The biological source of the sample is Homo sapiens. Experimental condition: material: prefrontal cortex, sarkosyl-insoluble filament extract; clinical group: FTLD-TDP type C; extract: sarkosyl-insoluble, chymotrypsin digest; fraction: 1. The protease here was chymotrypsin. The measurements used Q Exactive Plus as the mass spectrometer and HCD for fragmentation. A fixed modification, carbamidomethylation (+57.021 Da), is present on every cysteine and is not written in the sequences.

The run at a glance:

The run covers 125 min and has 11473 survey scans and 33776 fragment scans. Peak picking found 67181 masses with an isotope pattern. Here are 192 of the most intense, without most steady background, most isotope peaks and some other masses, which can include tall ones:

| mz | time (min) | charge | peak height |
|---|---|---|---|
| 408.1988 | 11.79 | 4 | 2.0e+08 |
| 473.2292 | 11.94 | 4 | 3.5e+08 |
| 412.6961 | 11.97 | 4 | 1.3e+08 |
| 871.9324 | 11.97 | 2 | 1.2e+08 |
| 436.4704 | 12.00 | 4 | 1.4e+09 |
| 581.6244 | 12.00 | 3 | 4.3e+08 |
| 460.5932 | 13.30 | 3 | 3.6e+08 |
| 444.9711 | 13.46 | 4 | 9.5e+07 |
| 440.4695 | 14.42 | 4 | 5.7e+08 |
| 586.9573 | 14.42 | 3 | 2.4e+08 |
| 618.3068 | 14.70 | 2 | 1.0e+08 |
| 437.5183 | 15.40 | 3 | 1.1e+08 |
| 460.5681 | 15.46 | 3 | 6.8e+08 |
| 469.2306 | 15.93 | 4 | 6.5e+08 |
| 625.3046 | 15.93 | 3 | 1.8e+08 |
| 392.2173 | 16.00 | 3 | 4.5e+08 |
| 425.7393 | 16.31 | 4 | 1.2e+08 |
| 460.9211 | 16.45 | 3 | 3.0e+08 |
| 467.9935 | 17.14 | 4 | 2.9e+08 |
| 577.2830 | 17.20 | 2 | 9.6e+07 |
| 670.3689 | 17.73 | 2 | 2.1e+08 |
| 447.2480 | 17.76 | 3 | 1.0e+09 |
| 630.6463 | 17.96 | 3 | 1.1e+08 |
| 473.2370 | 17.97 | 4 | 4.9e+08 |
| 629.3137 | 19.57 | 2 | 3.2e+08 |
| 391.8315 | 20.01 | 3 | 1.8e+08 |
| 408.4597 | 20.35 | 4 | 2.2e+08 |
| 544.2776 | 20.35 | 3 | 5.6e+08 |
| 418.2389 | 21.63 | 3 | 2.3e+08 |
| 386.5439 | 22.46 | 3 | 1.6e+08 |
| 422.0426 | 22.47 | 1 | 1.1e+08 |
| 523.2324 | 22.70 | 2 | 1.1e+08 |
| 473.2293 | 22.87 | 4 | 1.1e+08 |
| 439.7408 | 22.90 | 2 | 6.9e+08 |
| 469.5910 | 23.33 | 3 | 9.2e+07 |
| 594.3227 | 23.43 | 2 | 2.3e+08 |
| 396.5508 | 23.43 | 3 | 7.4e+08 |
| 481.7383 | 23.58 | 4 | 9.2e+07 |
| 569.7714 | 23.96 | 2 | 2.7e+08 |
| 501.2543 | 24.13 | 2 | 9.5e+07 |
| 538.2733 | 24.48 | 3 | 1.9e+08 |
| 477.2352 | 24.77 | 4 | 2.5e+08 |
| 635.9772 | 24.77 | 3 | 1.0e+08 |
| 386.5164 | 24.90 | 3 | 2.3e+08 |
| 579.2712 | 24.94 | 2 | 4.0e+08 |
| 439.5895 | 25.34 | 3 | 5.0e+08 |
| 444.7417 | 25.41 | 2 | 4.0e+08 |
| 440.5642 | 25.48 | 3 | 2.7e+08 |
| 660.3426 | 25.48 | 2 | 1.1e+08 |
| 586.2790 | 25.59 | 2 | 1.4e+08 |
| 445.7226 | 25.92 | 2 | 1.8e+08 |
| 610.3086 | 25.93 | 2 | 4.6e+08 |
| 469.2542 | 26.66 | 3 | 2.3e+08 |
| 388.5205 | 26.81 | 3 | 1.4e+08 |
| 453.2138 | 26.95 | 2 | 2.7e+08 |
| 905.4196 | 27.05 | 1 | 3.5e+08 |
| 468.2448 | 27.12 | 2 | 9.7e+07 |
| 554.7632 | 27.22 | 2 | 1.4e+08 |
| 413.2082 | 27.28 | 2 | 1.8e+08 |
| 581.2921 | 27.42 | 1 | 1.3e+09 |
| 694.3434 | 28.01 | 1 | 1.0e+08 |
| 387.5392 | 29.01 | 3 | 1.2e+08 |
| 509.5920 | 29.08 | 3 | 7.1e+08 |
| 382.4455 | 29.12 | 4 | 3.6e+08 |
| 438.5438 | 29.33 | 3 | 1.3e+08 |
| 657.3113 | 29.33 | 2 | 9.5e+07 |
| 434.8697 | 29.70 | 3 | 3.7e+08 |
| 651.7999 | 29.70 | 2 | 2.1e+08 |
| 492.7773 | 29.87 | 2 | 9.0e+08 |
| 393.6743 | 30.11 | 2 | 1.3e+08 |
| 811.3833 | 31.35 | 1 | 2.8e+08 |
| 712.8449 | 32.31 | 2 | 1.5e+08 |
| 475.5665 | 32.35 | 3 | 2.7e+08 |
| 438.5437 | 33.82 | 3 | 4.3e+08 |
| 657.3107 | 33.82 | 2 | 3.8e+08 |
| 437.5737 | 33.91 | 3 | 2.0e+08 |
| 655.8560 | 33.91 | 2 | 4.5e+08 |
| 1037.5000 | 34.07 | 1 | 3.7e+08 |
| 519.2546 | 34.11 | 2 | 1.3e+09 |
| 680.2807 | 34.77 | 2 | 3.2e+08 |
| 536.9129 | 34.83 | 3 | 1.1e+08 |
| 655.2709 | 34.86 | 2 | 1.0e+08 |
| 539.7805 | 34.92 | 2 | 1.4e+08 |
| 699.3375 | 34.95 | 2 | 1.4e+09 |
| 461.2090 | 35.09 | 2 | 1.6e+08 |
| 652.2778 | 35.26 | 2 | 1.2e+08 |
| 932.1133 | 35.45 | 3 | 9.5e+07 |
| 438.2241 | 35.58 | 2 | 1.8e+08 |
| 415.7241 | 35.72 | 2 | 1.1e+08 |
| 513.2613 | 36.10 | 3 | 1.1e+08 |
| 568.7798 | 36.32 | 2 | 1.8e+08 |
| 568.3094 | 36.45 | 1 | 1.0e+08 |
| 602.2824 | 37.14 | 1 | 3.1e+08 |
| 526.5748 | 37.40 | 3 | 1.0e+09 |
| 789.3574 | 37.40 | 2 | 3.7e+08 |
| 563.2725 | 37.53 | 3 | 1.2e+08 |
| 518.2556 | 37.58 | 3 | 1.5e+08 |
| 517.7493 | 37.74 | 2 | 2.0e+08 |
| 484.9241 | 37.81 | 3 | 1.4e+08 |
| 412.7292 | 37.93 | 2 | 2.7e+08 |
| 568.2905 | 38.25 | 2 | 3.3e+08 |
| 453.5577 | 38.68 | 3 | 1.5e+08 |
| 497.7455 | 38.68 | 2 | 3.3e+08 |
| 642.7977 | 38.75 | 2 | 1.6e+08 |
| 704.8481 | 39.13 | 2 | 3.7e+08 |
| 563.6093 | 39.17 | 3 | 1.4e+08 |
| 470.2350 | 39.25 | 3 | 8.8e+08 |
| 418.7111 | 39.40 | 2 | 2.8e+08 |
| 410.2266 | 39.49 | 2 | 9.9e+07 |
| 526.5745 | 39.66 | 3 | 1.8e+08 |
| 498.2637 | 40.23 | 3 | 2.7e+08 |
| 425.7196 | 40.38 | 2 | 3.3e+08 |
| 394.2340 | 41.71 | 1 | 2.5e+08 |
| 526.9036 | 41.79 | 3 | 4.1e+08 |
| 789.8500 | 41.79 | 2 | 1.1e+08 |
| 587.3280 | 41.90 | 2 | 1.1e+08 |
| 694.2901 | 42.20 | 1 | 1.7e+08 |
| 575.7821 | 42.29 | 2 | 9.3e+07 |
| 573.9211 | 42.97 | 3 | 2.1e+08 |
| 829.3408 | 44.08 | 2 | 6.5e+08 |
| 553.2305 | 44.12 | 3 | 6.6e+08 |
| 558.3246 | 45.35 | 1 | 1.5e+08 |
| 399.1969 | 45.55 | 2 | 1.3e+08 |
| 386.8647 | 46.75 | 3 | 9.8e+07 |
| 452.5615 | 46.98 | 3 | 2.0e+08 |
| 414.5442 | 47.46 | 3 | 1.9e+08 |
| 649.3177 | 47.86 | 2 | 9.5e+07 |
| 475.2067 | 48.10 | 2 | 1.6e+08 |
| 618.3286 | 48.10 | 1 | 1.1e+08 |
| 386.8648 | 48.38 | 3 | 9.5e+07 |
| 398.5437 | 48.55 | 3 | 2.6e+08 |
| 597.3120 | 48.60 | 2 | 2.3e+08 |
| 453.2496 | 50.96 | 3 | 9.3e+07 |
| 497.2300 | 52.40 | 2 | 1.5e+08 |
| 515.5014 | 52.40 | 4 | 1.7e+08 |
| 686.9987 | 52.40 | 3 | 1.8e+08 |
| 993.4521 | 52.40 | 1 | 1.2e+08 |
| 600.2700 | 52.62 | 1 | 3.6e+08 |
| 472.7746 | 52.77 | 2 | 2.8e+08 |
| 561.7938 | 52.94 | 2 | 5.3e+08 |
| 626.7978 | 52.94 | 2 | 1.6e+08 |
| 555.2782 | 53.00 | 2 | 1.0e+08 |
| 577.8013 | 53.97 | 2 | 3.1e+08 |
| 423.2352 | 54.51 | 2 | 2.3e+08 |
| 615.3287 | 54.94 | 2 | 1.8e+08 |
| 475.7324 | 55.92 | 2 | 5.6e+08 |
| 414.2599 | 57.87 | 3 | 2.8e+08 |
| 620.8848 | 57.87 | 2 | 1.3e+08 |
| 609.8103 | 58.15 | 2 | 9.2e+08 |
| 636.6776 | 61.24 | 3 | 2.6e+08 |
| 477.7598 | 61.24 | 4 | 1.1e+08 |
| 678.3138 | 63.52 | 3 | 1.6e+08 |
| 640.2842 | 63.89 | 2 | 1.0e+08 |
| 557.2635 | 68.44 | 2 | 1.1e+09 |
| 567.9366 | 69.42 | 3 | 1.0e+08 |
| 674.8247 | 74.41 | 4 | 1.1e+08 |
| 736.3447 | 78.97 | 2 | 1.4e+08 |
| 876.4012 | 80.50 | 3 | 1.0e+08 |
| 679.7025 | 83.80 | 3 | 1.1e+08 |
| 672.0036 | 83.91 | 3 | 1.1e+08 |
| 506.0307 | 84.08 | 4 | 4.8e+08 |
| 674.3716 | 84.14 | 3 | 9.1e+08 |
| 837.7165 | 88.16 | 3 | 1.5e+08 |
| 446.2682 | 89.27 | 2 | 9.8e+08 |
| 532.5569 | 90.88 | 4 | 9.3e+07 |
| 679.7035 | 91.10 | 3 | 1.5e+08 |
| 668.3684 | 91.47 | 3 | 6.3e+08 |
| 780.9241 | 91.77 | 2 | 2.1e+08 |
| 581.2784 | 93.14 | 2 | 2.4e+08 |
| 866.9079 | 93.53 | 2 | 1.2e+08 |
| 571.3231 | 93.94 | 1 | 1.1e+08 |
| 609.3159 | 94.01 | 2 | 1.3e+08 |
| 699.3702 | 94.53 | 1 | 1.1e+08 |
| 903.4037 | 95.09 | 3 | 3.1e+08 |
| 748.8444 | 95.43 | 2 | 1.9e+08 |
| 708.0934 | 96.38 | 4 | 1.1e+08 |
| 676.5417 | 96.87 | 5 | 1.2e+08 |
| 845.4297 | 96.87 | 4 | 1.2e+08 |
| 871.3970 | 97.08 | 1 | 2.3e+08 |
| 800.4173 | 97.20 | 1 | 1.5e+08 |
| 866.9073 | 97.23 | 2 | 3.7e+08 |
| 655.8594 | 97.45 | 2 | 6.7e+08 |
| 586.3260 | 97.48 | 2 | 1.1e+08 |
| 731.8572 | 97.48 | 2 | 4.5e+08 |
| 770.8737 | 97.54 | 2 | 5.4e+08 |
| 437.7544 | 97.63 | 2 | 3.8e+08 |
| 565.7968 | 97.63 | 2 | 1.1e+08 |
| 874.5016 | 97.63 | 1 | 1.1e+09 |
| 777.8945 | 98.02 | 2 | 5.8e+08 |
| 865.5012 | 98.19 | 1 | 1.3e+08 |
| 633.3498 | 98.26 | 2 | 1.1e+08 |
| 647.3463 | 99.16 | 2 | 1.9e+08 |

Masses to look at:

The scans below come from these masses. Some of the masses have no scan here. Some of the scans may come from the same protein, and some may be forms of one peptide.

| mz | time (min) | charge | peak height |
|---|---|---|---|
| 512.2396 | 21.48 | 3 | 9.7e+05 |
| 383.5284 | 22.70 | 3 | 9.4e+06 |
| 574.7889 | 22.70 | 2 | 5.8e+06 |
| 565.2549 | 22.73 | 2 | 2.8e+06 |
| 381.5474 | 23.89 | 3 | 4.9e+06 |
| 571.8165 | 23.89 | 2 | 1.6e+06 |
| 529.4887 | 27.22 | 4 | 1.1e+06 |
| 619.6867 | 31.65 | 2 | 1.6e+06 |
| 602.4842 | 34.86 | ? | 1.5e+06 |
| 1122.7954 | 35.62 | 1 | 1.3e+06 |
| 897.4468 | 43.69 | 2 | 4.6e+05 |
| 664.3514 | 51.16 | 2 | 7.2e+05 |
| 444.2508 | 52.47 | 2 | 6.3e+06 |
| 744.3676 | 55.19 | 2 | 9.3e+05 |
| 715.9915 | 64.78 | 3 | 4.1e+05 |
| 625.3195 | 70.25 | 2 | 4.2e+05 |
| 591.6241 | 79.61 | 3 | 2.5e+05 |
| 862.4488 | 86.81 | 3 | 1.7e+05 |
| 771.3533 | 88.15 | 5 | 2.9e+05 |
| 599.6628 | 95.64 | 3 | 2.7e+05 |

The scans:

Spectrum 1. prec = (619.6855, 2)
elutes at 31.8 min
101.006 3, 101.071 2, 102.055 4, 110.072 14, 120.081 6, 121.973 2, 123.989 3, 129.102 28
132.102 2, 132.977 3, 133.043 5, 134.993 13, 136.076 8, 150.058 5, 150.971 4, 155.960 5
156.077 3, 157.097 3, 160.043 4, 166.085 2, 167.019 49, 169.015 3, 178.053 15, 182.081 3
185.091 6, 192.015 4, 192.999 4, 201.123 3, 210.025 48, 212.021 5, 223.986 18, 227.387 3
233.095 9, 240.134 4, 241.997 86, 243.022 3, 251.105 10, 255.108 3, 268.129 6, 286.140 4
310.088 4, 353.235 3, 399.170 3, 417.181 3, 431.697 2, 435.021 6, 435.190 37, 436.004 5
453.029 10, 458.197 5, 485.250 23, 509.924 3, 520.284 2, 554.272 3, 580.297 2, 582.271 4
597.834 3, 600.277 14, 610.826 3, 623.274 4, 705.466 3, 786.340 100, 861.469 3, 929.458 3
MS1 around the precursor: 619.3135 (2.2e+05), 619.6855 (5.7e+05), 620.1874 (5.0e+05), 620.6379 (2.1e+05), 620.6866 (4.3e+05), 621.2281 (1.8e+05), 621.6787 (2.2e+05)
Labelled peaks: none made
Proposed peptide: no confident match

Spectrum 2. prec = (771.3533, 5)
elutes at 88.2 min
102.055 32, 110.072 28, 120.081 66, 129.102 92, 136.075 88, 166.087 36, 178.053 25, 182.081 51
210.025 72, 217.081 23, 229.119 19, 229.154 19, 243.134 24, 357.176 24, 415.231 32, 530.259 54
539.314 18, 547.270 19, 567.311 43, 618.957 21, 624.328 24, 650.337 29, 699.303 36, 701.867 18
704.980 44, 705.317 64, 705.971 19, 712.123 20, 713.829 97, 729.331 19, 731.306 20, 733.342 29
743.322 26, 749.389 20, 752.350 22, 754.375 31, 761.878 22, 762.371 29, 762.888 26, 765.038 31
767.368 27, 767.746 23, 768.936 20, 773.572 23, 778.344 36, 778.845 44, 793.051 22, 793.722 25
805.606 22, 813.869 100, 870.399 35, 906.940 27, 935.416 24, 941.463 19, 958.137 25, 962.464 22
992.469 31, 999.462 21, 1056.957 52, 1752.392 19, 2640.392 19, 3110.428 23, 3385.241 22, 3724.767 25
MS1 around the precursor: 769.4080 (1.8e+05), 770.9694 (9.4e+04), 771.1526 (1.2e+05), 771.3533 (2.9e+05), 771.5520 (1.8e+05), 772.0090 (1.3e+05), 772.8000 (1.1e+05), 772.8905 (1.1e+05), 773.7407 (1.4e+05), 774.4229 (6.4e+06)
Labelled peaks: y6 (754.375), y12(2+) (713.829), y13(2+) (778.344), y14(2+) (813.869), y17(2+) (999.462), b16(2+) (870.399), b17(3+) (618.957), b19(2+) (1056.957), b19(3+) (704.980), y2-18 (243.134), y9-18(2+) (547.270), y12-17(2+) (705.317), parent-17(5+) (767.746), immonium E (102.055), immonium H (110.072), y13(2+) iso1 (778.845)
Proposed peptide: KCLKEAGHGPGKDEMTDEELAEGEEEIDHAEREL at M+1 (low)
From: Plasma membrane calcium-transporting ATPase 3 (ATP2B3, Q16720), if the peptide is right

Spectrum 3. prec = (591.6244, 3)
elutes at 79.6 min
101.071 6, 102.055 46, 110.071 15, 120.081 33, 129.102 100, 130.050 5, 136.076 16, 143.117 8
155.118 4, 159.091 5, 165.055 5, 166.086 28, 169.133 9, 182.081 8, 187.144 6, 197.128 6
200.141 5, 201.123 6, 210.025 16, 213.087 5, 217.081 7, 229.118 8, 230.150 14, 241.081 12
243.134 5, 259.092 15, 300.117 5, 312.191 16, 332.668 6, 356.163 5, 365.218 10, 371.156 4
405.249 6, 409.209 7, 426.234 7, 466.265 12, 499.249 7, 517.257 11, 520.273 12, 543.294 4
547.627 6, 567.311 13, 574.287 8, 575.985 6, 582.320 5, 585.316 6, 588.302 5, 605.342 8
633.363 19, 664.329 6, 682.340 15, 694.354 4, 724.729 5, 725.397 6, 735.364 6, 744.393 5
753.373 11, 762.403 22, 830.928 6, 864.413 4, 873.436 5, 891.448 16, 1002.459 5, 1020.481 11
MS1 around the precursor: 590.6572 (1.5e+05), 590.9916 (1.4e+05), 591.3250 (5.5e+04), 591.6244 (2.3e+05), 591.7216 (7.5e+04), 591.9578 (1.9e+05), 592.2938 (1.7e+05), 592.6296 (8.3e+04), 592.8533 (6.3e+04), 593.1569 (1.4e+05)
Labelled peaks: y1 (166.086), y3 (365.218), y4 (466.265), y5 (567.311), y6 (682.340), y7 (753.373), b3 (405.249), b4 (520.273), b5 (633.363), b6 (762.403), b7 (891.448), b8 (1020.481), y6-18 (664.329), y6-18(2+) (332.668), y7-18 (735.364), y8-18 (864.413), b6-18 (744.393), b7-18 (873.436), immonium E (102.055), immonium F (120.081), immonium Y (136.076)
Proposed peptide: KYLDLEEEADTTKAF (very high)
From: BAG family molecular chaperone regulator 5 (BAG5, Q9UL15)

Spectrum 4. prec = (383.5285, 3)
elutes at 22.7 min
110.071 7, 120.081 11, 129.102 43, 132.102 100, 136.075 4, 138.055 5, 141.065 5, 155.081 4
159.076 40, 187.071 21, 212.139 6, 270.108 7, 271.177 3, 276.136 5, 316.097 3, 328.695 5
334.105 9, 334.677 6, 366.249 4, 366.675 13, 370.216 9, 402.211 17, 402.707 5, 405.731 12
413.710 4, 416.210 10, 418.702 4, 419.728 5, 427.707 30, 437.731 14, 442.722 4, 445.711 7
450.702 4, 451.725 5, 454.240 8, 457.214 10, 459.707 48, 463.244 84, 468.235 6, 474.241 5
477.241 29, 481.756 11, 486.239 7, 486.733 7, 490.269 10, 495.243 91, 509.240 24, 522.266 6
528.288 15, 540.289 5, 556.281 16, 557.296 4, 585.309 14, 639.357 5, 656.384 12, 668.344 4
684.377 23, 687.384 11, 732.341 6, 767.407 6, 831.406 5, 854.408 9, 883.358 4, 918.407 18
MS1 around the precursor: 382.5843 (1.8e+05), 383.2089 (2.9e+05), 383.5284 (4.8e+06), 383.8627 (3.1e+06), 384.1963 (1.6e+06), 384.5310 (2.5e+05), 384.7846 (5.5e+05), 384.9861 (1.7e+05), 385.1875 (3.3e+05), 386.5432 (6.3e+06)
Labelled peaks: y1 (132.102), y9(2+) (481.756), b2 (187.071), b3 (334.105), b9 (918.407), b9(2+) (459.707), b10(2+) (509.240), b3-64 (270.108), b3-18 (316.097), b9-64 (854.408), b9-18(2+) (450.702), a2 (159.076)
Proposed peptide: DAM(ox)KGDRAGVL (very high)
From: Guanine nucleotide-binding protein G(I)/G(S)/G(T) subunit beta-2 (GNB2, P62879)

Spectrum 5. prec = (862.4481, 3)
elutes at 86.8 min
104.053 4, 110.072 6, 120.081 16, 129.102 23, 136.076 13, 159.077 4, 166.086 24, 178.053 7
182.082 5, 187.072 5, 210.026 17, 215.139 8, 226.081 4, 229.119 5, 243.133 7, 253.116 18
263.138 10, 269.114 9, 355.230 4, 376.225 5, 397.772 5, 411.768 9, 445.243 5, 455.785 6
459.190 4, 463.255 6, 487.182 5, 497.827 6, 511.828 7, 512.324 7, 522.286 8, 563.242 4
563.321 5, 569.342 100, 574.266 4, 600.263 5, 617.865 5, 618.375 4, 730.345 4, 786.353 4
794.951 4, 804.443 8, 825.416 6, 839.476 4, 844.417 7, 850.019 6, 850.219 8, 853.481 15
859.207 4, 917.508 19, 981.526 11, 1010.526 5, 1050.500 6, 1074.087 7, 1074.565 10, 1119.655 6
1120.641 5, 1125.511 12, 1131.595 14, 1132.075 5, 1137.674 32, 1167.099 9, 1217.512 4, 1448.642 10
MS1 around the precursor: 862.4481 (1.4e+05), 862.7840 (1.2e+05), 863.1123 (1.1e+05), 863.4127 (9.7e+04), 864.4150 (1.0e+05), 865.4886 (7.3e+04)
Labelled peaks: y1 (166.086), y2 (253.116), y14 (1448.642), b6(2+) (355.230), b7(2+) (411.768), b9(2+) (511.828), b10 (1137.674), b10(2+) (569.342), b11(2+) (617.865), b16(2+) (853.481), b17(2+) (917.508), b18(2+) (981.526), b20(2+) (1074.087), b21(2+) (1131.595), b22(2+) (1167.099), b10-18 (1119.655), b10-17 (1120.641), b15-18(2+) (794.951), AS internal (159.077), DA internal (187.072), ID internal (229.119), immonium F (120.081)
Proposed peptide: RLRSPVISIDPPSSTVQQGQDASF (very high)
From: Basement membrane-specific heparan sulfate proteoglycan core protein (HSPG2, P98160)

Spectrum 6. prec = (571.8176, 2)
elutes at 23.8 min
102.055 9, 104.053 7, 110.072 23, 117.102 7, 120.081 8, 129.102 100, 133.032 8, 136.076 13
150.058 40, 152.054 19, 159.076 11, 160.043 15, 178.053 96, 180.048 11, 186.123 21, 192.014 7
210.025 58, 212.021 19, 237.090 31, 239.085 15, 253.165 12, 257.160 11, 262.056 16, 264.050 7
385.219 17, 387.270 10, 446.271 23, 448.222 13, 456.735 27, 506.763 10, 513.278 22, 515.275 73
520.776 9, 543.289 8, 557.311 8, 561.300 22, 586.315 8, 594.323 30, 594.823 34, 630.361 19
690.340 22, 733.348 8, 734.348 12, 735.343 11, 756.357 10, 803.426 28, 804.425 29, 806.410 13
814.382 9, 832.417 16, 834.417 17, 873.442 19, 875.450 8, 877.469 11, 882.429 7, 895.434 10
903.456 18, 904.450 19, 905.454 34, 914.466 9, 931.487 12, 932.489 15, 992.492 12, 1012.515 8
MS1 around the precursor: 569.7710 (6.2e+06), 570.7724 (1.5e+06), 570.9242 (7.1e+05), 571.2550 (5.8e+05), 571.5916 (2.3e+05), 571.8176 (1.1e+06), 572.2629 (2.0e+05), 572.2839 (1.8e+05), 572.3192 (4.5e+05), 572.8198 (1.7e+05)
Labelled peaks: y3 (387.270), y5 (630.361), y7 (873.442), y8(2+) (515.275), b4 (513.278), b6 (756.357), b7(2+) (456.735), y8-17 (1012.515), y8-17(2+) (506.763), b2-17 (253.165), b7-17 (895.434), b7-17(2+) (448.222), immonium E (102.055)
Proposed peptide: IRQDNERVL (very high)
From: Major vault protein (MVP, Q14764)

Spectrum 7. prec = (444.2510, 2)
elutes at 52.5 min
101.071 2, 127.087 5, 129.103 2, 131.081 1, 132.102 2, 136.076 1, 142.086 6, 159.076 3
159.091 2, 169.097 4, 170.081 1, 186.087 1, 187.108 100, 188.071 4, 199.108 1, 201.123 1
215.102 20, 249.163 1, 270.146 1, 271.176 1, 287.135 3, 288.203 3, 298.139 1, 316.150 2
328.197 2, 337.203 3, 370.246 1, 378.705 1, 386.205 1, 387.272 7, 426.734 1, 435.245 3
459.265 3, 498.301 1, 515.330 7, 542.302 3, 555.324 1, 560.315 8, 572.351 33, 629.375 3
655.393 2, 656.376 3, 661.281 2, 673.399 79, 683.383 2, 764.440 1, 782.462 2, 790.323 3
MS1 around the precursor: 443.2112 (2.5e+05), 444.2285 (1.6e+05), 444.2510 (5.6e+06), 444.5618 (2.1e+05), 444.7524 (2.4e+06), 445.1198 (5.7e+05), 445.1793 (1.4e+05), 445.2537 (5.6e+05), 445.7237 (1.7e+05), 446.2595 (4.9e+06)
Labelled peaks: y1 (132.102), y2 (288.203), y3 (387.272), y4 (515.330), y5 (572.351), y6 (673.399), y6(2+) (337.203), b2 (215.102), b3 (316.150), b7(2+) (378.705), y2-17 (271.176), y3-17 (370.246), y4-17 (498.301), y5-17 (555.324), y6-18 (655.393), y6-17 (656.376), y6-18(2+) (328.197), b3-18 (298.139), a2 (187.108), parent-18(2+) (435.245), TG-28 internal (131.081), TG internal (159.076), GQ internal (186.087), VT internal (201.123), TGQ internal (287.135), VTGQ internal (386.205), immonium Q (101.071)
Proposed peptide: DVTGQVRL (very high)
From: Major vault protein (MVP, Q14764)

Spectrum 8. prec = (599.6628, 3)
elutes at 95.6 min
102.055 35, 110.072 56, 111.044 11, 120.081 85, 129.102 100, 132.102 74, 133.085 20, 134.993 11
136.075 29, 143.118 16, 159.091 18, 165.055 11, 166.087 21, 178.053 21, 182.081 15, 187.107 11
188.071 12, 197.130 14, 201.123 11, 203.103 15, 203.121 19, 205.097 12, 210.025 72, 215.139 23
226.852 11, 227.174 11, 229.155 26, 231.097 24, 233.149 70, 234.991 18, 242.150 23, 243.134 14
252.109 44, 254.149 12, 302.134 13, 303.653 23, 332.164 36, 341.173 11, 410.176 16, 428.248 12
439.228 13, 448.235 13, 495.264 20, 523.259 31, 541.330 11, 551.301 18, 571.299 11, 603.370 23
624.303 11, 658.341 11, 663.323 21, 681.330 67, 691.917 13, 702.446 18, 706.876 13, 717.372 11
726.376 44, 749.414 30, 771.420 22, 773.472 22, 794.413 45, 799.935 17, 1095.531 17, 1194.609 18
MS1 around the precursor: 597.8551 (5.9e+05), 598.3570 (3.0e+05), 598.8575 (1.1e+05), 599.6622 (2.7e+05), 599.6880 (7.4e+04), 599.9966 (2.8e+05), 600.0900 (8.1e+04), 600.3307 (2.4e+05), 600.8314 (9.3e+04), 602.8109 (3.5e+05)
Labelled peaks: y1 (132.102), y2 (233.149), y5 (603.370), y7 (773.472), b2 (252.109), b4 (410.176), b5 (523.259), b6 (624.303), b7 (681.330), b8 (794.413), b9(2+) (448.235), b11 (1095.531), b12 (1194.609), b14(2+) (726.376), y2-18 (215.139), b6-18(2+) (303.653), b7-18 (663.323), b7-18(2+) (332.164), b9-18(2+) (439.228), b14-18(2+) (717.372), a5 (495.264), TE-28 internal (203.103), TE internal (231.097), EI internal (243.134), TEA internal (302.134), EAVK internal (428.248), immonium E (102.055), immonium H (110.072)
Proposed peptide: HNTGITGITEAVKEITL (very high)
From: Ubiquitin-like-conjugating enzyme ATG3 (ATG3, Q9NT62)

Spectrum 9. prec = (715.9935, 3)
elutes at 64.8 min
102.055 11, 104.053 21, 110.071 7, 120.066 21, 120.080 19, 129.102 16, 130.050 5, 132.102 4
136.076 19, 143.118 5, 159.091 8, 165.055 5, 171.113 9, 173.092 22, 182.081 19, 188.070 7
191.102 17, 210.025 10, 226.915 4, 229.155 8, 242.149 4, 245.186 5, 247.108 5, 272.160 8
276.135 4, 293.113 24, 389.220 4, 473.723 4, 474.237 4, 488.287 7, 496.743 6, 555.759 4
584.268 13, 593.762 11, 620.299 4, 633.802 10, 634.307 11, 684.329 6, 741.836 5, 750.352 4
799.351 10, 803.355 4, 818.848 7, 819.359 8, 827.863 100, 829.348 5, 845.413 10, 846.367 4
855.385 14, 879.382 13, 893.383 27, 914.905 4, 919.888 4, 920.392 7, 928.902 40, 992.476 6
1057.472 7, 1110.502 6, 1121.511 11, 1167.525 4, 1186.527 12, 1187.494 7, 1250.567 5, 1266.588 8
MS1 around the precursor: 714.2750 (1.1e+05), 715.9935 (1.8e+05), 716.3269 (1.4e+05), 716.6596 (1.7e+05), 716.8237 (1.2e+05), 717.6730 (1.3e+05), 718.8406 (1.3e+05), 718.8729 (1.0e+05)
Labelled peaks: y1 (120.066), y2 (191.102), b7 (750.352), b10 (1110.502), b10(2+) (555.759), b11 (1167.525), b11(2+) (584.268), b12 (1266.588), b12(2+) (633.802), b13(2+) (684.329), b14(2+) (741.836), b15(2+) (799.351), b16(2+) (827.863), b17(2+) (893.383), b18(2+) (928.902), y1-18 (102.055), y2-18 (173.092), y3-18 (272.160), y5-18 (474.237), b16-18(2+) (818.848), b16-17(2+) (819.359), b18-18(2+) (919.888), b18-17(2+) (920.392), LG-28 internal (143.118), LG internal (171.113), AVA internal (242.149), immonium M (104.053), immonium H (110.071), b12(2+) iso1 (634.307)
Proposed peptide: AGHDNRVSCLGVTDDGMAVAT (very high)
From: Guanine nucleotide-binding protein G(I)/G(S)/G(T) subunit beta-2 (GNB2, P62879) (or a close relative)

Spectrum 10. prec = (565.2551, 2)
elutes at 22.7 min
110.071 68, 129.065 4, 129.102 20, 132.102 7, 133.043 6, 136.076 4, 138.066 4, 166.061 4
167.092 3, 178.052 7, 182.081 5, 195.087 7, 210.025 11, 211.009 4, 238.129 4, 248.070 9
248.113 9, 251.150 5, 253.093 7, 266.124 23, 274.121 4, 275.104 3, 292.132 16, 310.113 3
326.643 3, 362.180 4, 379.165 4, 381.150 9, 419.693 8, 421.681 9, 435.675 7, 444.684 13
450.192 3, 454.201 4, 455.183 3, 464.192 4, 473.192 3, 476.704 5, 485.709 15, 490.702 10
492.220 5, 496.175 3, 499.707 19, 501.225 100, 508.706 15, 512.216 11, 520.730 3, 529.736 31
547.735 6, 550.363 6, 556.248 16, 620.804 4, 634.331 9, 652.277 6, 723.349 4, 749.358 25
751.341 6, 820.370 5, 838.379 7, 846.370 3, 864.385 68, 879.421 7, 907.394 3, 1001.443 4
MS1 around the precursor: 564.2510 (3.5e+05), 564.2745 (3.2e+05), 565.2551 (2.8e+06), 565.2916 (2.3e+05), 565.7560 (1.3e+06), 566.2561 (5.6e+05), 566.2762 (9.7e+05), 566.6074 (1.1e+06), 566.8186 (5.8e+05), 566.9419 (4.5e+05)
Labelled peaks: y1 (132.102), y2 (292.132), y3 (379.165), y5 (634.331), y6 (749.358), y7 (864.385), y8 (1001.443), y8(2+) (501.225), y9(2+) (529.736), b2 (129.065), b3 (266.124), b4 (381.150), b5 (496.175), b6 (652.277), b6(2+) (326.643), b7 (751.341), b8 (838.379), b8(2+) (419.693), b9(2+) (499.707), y2-18 (274.121), y7-18 (846.370), y8-18(2+) (492.220), y9-18(2+) (520.730), b3-18 (248.113), b8-18 (820.370), b9-18(2+) (490.702), a3 (238.129), a7 (723.349), parent-18(2+) (556.248), GH-28 internal (167.092), GH internal (195.087), SC internal (248.070), HD internal (253.093), GHD internal (310.113), immonium H (110.071), immonium C(cam) (133.043)
Proposed peptide: AGHDN(deam)RVSCL (very high)
From: Guanine nucleotide-binding protein G(I)/G(S)/G(T) subunit beta-2 (GNB2, P62879) (or a close relative)

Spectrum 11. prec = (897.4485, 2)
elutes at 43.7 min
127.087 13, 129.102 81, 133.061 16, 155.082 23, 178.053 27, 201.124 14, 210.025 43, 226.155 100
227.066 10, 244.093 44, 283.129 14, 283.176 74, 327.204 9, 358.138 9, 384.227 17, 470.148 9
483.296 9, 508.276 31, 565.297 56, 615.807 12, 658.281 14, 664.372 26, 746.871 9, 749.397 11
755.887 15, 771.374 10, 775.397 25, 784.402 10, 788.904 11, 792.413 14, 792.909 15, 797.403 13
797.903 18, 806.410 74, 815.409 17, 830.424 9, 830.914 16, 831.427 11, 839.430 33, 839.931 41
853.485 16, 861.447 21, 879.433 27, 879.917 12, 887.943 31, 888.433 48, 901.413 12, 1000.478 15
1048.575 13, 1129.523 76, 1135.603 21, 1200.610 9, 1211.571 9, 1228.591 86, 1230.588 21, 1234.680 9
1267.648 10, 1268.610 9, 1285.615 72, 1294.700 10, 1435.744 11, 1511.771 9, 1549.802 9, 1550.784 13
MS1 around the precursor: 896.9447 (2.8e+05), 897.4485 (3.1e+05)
Labelled peaks: y2 (283.129), y4 (508.276), y5 (565.297), y6 (664.372), y9 (1048.575), y10 (1135.603), y11 (1234.680), y13 (1435.744), y14 (1549.802), y14(2+) (775.397), y15(2+) (839.430), b2 (244.093), b3 (358.138), b6 (658.281), b8 (901.413), b9 (1000.478), b10 (1129.523), b11 (1228.591), b12 (1285.615), b14(2+) (755.887), b15(2+) (806.410), y15-18(2+) (830.424), y15-17(2+) (830.914), b2-17 (227.066), b11-17 (1211.571), b14-18(2+) (746.871), b15-18(2+) (797.403), b15-17(2+) (797.903), parent-18(2+) (887.943), parent-17(2+) (888.433), GP-28 internal (127.087), GP internal (155.082), PK internal (226.155), GPK internal (283.176), PKT internal (327.204), GPKT internal (384.227), y15(2+) iso1 (839.931)
Proposed peptide: DQNSNVSRVEVGPKTY at M+1 (very high)
From: Major vault protein (MVP, Q14764)

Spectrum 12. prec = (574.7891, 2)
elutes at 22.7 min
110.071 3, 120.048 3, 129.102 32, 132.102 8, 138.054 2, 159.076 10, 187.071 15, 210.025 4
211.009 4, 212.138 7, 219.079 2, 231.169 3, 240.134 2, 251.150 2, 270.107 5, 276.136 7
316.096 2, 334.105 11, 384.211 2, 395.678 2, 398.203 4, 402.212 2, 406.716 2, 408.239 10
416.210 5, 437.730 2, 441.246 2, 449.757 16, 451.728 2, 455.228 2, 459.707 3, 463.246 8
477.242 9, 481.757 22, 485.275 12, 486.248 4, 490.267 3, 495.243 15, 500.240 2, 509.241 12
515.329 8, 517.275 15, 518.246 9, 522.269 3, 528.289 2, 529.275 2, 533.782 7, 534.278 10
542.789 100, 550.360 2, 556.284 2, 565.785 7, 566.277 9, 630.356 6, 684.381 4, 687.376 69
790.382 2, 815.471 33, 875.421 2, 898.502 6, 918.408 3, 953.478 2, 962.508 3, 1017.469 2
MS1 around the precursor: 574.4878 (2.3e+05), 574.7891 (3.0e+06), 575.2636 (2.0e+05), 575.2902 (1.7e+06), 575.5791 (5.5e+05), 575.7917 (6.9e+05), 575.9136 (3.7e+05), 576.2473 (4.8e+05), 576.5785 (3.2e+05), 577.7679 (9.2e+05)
The same neutral mass as scan 4, in a different charge state and at about the same time. Shared peaks include scan 4's b2, b3, b9, b9(2+), b10(2+), y1 and y9(2+).
Labelled peaks: y1 (132.102), y2 (231.169), y5 (515.329), y6 (630.356), y7 (687.376), y8 (815.471), y8(2+) (408.239), y9 (962.508), y9(2+) (481.757), y10(2+) (517.275), b2 (187.071), b3 (334.105), b7(2+) (395.678), b9 (918.408), b9(2+) (459.707), b10 (1017.469), b10(2+) (509.241), y9-64 (898.502), y9-64(2+) (449.757), y10-64(2+) (485.275), b3-64 (270.107), b3-18 (316.096), b4-64 (398.203), b10-64 (953.478), b10-18(2+) (500.240), a2 (159.076), parent-64(2+) (542.789), parent-18(2+) (565.785), parent-17(2+) (566.277), AM(ox) internal (219.079), M(ox)K internal (276.136)
Proposed peptide: DAM(ox)KGDRAGVL (very high)
From: Guanine nucleotide-binding protein G(I)/G(S)/G(T) subunit beta-2 (GNB2, P62879)

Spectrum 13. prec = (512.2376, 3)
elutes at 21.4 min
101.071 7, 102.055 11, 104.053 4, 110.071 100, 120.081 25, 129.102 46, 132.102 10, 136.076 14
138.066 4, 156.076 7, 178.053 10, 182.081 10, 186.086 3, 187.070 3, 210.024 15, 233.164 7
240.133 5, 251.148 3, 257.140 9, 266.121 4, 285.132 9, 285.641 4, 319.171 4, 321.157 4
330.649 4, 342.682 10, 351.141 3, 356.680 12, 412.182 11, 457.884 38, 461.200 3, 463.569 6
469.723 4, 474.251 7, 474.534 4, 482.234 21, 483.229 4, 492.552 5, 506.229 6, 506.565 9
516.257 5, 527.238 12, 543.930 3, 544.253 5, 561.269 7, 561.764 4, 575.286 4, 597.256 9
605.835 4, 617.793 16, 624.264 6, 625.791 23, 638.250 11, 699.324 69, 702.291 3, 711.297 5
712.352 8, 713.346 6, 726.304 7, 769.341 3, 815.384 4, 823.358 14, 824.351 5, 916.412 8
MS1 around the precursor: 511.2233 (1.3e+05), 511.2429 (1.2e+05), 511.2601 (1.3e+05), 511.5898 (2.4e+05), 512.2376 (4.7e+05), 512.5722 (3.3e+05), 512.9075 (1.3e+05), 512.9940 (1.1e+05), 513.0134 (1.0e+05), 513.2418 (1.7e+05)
Labelled peaks: y1 (182.081), y4 (482.234), y5 (597.256), y6 (726.304), y7 (823.358), y7(2+) (412.182), y10(2+) (561.269), y11(2+) (625.791), y12(2+) (699.324), b2 (285.132), b4(2+) (285.641), b5(2+) (321.157), b6 (712.352), b6(2+) (356.680), b8(2+) (469.723), b9(2+) (527.238), a2 (257.140), parent-18(3+) (506.229), parent-17(3+) (506.565), AAP internal (240.133), immonium E (102.055), immonium H (110.071), immonium F (120.081), immonium Y (136.076)
Proposed peptide: HFERAAPEDSGRY (very high)
From: Basement membrane-specific heparan sulfate proteoglycan core protein (HSPG2, P98160)

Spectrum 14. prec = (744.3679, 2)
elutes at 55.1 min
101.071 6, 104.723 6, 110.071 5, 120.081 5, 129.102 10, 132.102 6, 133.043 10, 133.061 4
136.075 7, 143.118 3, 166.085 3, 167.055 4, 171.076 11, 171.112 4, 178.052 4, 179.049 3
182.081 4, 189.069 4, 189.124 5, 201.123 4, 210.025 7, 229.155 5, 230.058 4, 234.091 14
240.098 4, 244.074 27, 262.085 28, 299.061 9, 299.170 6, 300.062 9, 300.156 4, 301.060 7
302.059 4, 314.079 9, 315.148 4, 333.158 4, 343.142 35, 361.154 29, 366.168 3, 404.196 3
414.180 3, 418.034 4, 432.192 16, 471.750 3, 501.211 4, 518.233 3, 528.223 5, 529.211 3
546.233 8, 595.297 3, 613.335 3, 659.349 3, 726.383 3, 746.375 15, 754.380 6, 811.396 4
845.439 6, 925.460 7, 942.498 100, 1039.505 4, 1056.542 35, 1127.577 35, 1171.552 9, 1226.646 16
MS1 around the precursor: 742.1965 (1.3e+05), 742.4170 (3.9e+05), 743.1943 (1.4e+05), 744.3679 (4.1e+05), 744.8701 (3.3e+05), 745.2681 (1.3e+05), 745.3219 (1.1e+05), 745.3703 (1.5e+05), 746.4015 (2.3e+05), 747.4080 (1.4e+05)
Labelled peaks: y1 (132.102), y2 (189.124), y6 (659.349), y7 (746.375), y8 (845.439), y9 (942.498), y9(2+) (471.750), y10 (1056.542), y11 (1127.577), y12 (1226.646), b2 (262.085), b3 (361.154), b4 (432.192), b5 (546.233), b11 (1171.552), y2-18 (171.112), y3-18 (299.170), y3-17 (300.156), y10-17 (1039.505), b2-18 (244.074), b3-18 (343.142), b4-18 (414.180), b5-18 (528.223), b5-17 (529.211), a1 (133.043), a2 (234.091), a3 (333.158), a4 (404.196), TV internal (201.123), immonium Q (101.071)
Proposed peptide: CTVANPVSRDAQGL (very high)
From: Major vault protein (MVP, Q14764)

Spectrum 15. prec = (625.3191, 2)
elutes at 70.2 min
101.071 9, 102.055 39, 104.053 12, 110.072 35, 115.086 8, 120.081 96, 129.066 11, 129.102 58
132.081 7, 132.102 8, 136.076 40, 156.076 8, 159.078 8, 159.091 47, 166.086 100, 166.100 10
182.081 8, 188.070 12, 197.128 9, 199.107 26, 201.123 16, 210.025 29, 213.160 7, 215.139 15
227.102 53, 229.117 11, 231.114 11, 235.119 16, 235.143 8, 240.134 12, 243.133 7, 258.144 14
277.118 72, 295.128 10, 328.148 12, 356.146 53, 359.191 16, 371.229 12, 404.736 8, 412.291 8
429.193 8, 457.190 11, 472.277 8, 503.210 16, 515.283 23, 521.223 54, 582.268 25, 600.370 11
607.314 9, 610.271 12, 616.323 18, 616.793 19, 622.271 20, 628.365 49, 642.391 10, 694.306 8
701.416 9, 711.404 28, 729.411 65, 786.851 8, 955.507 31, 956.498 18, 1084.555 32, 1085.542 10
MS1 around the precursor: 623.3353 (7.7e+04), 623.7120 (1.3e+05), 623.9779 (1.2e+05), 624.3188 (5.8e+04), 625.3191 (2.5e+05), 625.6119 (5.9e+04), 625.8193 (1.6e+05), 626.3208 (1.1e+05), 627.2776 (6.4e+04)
Labelled peaks: y1 (166.086), y2 (295.128), y4 (521.223), y5 (622.271), b2 (258.144), b3 (359.191), b5 (515.283), b6 (628.365), b7 (729.411), b9 (955.507), b10 (1084.555), y2-18 (277.118), y4-18 (503.210), b2-18 (240.134), b7-18 (711.404), b8-18(2+) (404.736), a6 (600.370), a7 (701.416), IT-18 internal (197.128), TP internal (199.107), VI internal (213.160), IT internal (215.139), PE internal (227.102), TPE internal (328.148), PEE internal (356.146), TGVI internal (371.229), TPEE internal (457.190), immonium E (102.055), immonium F (120.081)
Proposed peptide: KETGVITPEEF (very high)
From: Ubiquitin-like-conjugating enzyme ATG3 (ATG3, Q9NT62)

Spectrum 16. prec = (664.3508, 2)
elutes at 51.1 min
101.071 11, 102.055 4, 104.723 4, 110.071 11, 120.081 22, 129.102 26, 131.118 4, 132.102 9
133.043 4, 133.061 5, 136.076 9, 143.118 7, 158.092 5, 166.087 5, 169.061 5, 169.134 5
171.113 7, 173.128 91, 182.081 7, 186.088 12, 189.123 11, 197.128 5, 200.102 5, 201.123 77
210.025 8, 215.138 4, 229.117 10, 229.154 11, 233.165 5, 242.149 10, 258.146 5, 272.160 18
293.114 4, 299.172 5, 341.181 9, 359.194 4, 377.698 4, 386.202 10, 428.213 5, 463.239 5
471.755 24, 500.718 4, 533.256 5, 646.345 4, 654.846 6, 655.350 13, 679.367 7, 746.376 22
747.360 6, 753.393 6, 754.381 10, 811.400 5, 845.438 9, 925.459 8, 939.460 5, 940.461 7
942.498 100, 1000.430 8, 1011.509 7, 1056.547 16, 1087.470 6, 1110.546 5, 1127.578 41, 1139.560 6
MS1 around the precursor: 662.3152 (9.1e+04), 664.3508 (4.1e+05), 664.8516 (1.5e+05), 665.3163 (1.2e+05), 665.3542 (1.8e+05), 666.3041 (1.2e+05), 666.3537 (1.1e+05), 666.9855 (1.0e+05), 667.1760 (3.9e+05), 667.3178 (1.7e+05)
Against scan 14, the neutral mass is about 160.03 Da lighter. Recurring here: that scan's y1, y2, y7, y8, y9, y9(2+), y10 and y11. Moved by the same mass: scan 14's b3 to 201.123 (b2 here), b4 to 272.160 (b3 here), b5 to 386.202 (b4 here), b11 to 1011.509 (b10 here).
Labelled peaks: y1 (132.102), y2 (189.123), y7 (746.376), y8 (845.438), y9 (942.498), y9(2+) (471.755), y10 (1056.547), y11 (1127.578), b2 (201.123), b3 (272.160), b4 (386.202), b10 (1011.509), y2-18 (171.113), y3-18 (299.172), y9-17(2+) (463.239), y11-17 (1110.546), a2 (173.128), parent-18(2+) (655.350), AN-28 internal (158.092), PV-28 internal (169.134), AN internal (186.088), PV internal (197.128), AQ internal (200.102), immonium Q (101.071)
Proposed peptide: TVANPVSRDAQGL (very high)
From: Major vault protein (MVP, Q14764)

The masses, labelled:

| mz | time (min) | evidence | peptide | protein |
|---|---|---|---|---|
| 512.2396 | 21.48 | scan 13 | HFERAAPEDSGRY | HSPG2 |
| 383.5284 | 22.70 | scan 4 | DAM(ox)KGDRAGVL | GNB2 |
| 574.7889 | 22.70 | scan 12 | DAM(ox)KGDRAGVL | GNB2 |
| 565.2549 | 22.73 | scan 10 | AGHDN(deam)RVSCL | GNB2 (or a close relative) |
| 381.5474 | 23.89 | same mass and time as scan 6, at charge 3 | IRQDNERVL | MVP |
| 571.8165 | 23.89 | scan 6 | IRQDNERVL | MVP |
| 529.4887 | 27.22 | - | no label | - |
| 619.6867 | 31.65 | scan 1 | no label | - |
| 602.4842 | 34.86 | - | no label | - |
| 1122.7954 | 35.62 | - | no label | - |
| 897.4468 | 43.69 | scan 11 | DQNSNVSRVEVGPKTY at M+1 | MVP |
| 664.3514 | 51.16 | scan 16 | TVANPVSRDAQGL | MVP |
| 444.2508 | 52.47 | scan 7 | DVTGQVRL | MVP |
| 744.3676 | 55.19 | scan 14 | CTVANPVSRDAQGL | MVP |
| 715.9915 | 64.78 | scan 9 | AGHDNRVSCLGVTDDGMAVAT | GNB2 (or a close relative) |
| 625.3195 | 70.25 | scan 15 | KETGVITPEEF | ATG3 |
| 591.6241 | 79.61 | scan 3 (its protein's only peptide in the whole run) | KYLDLEEEADTTKAF | BAG5 (rests on one peptide) |
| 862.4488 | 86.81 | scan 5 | RLRSPVISIDPPSSTVQQGQDASF | HSPG2 |
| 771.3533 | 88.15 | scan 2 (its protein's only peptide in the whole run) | KCLKEAGHGPGKDEMTDEELAEGEEEIDHAEREL at M+1 (uncertain) | ATP2B3, if the peptide is right (rests on one peptide) |
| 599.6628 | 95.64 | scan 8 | HNTGITGITEAVKEITL | ATG3 |

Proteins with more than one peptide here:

- Scans 4, 9, 10 and 12: 3 peptides of Guanine nucleotide-binding protein G(I)/G(S)/G(T) subunit beta-2 (GNB2, P62879). These scans cover residues 298-329 of its 340 residues. 2 of the peptides could also come from a close relative.
- Scans 5 and 13: 2 peptides of Basement membrane-specific heparan sulfate proteoglycan core protein (HSPG2, P98160). These scans cover residues 3018-3041 and 3351-3363 of its 4391 residues.
- Scans 6, 7, 11, 14 and 16: 5 peptides of Major vault protein (MVP, Q14764). These scans cover residues 20-44, 59-72 and 76-83 of its 893 residues.
- Scans 8 and 15: 2 peptides of Ubiquitin-like-conjugating enzyme ATG3 (ATG3, Q9NT62). These scans cover residues 29-39 and 112-128 of its 314 residues.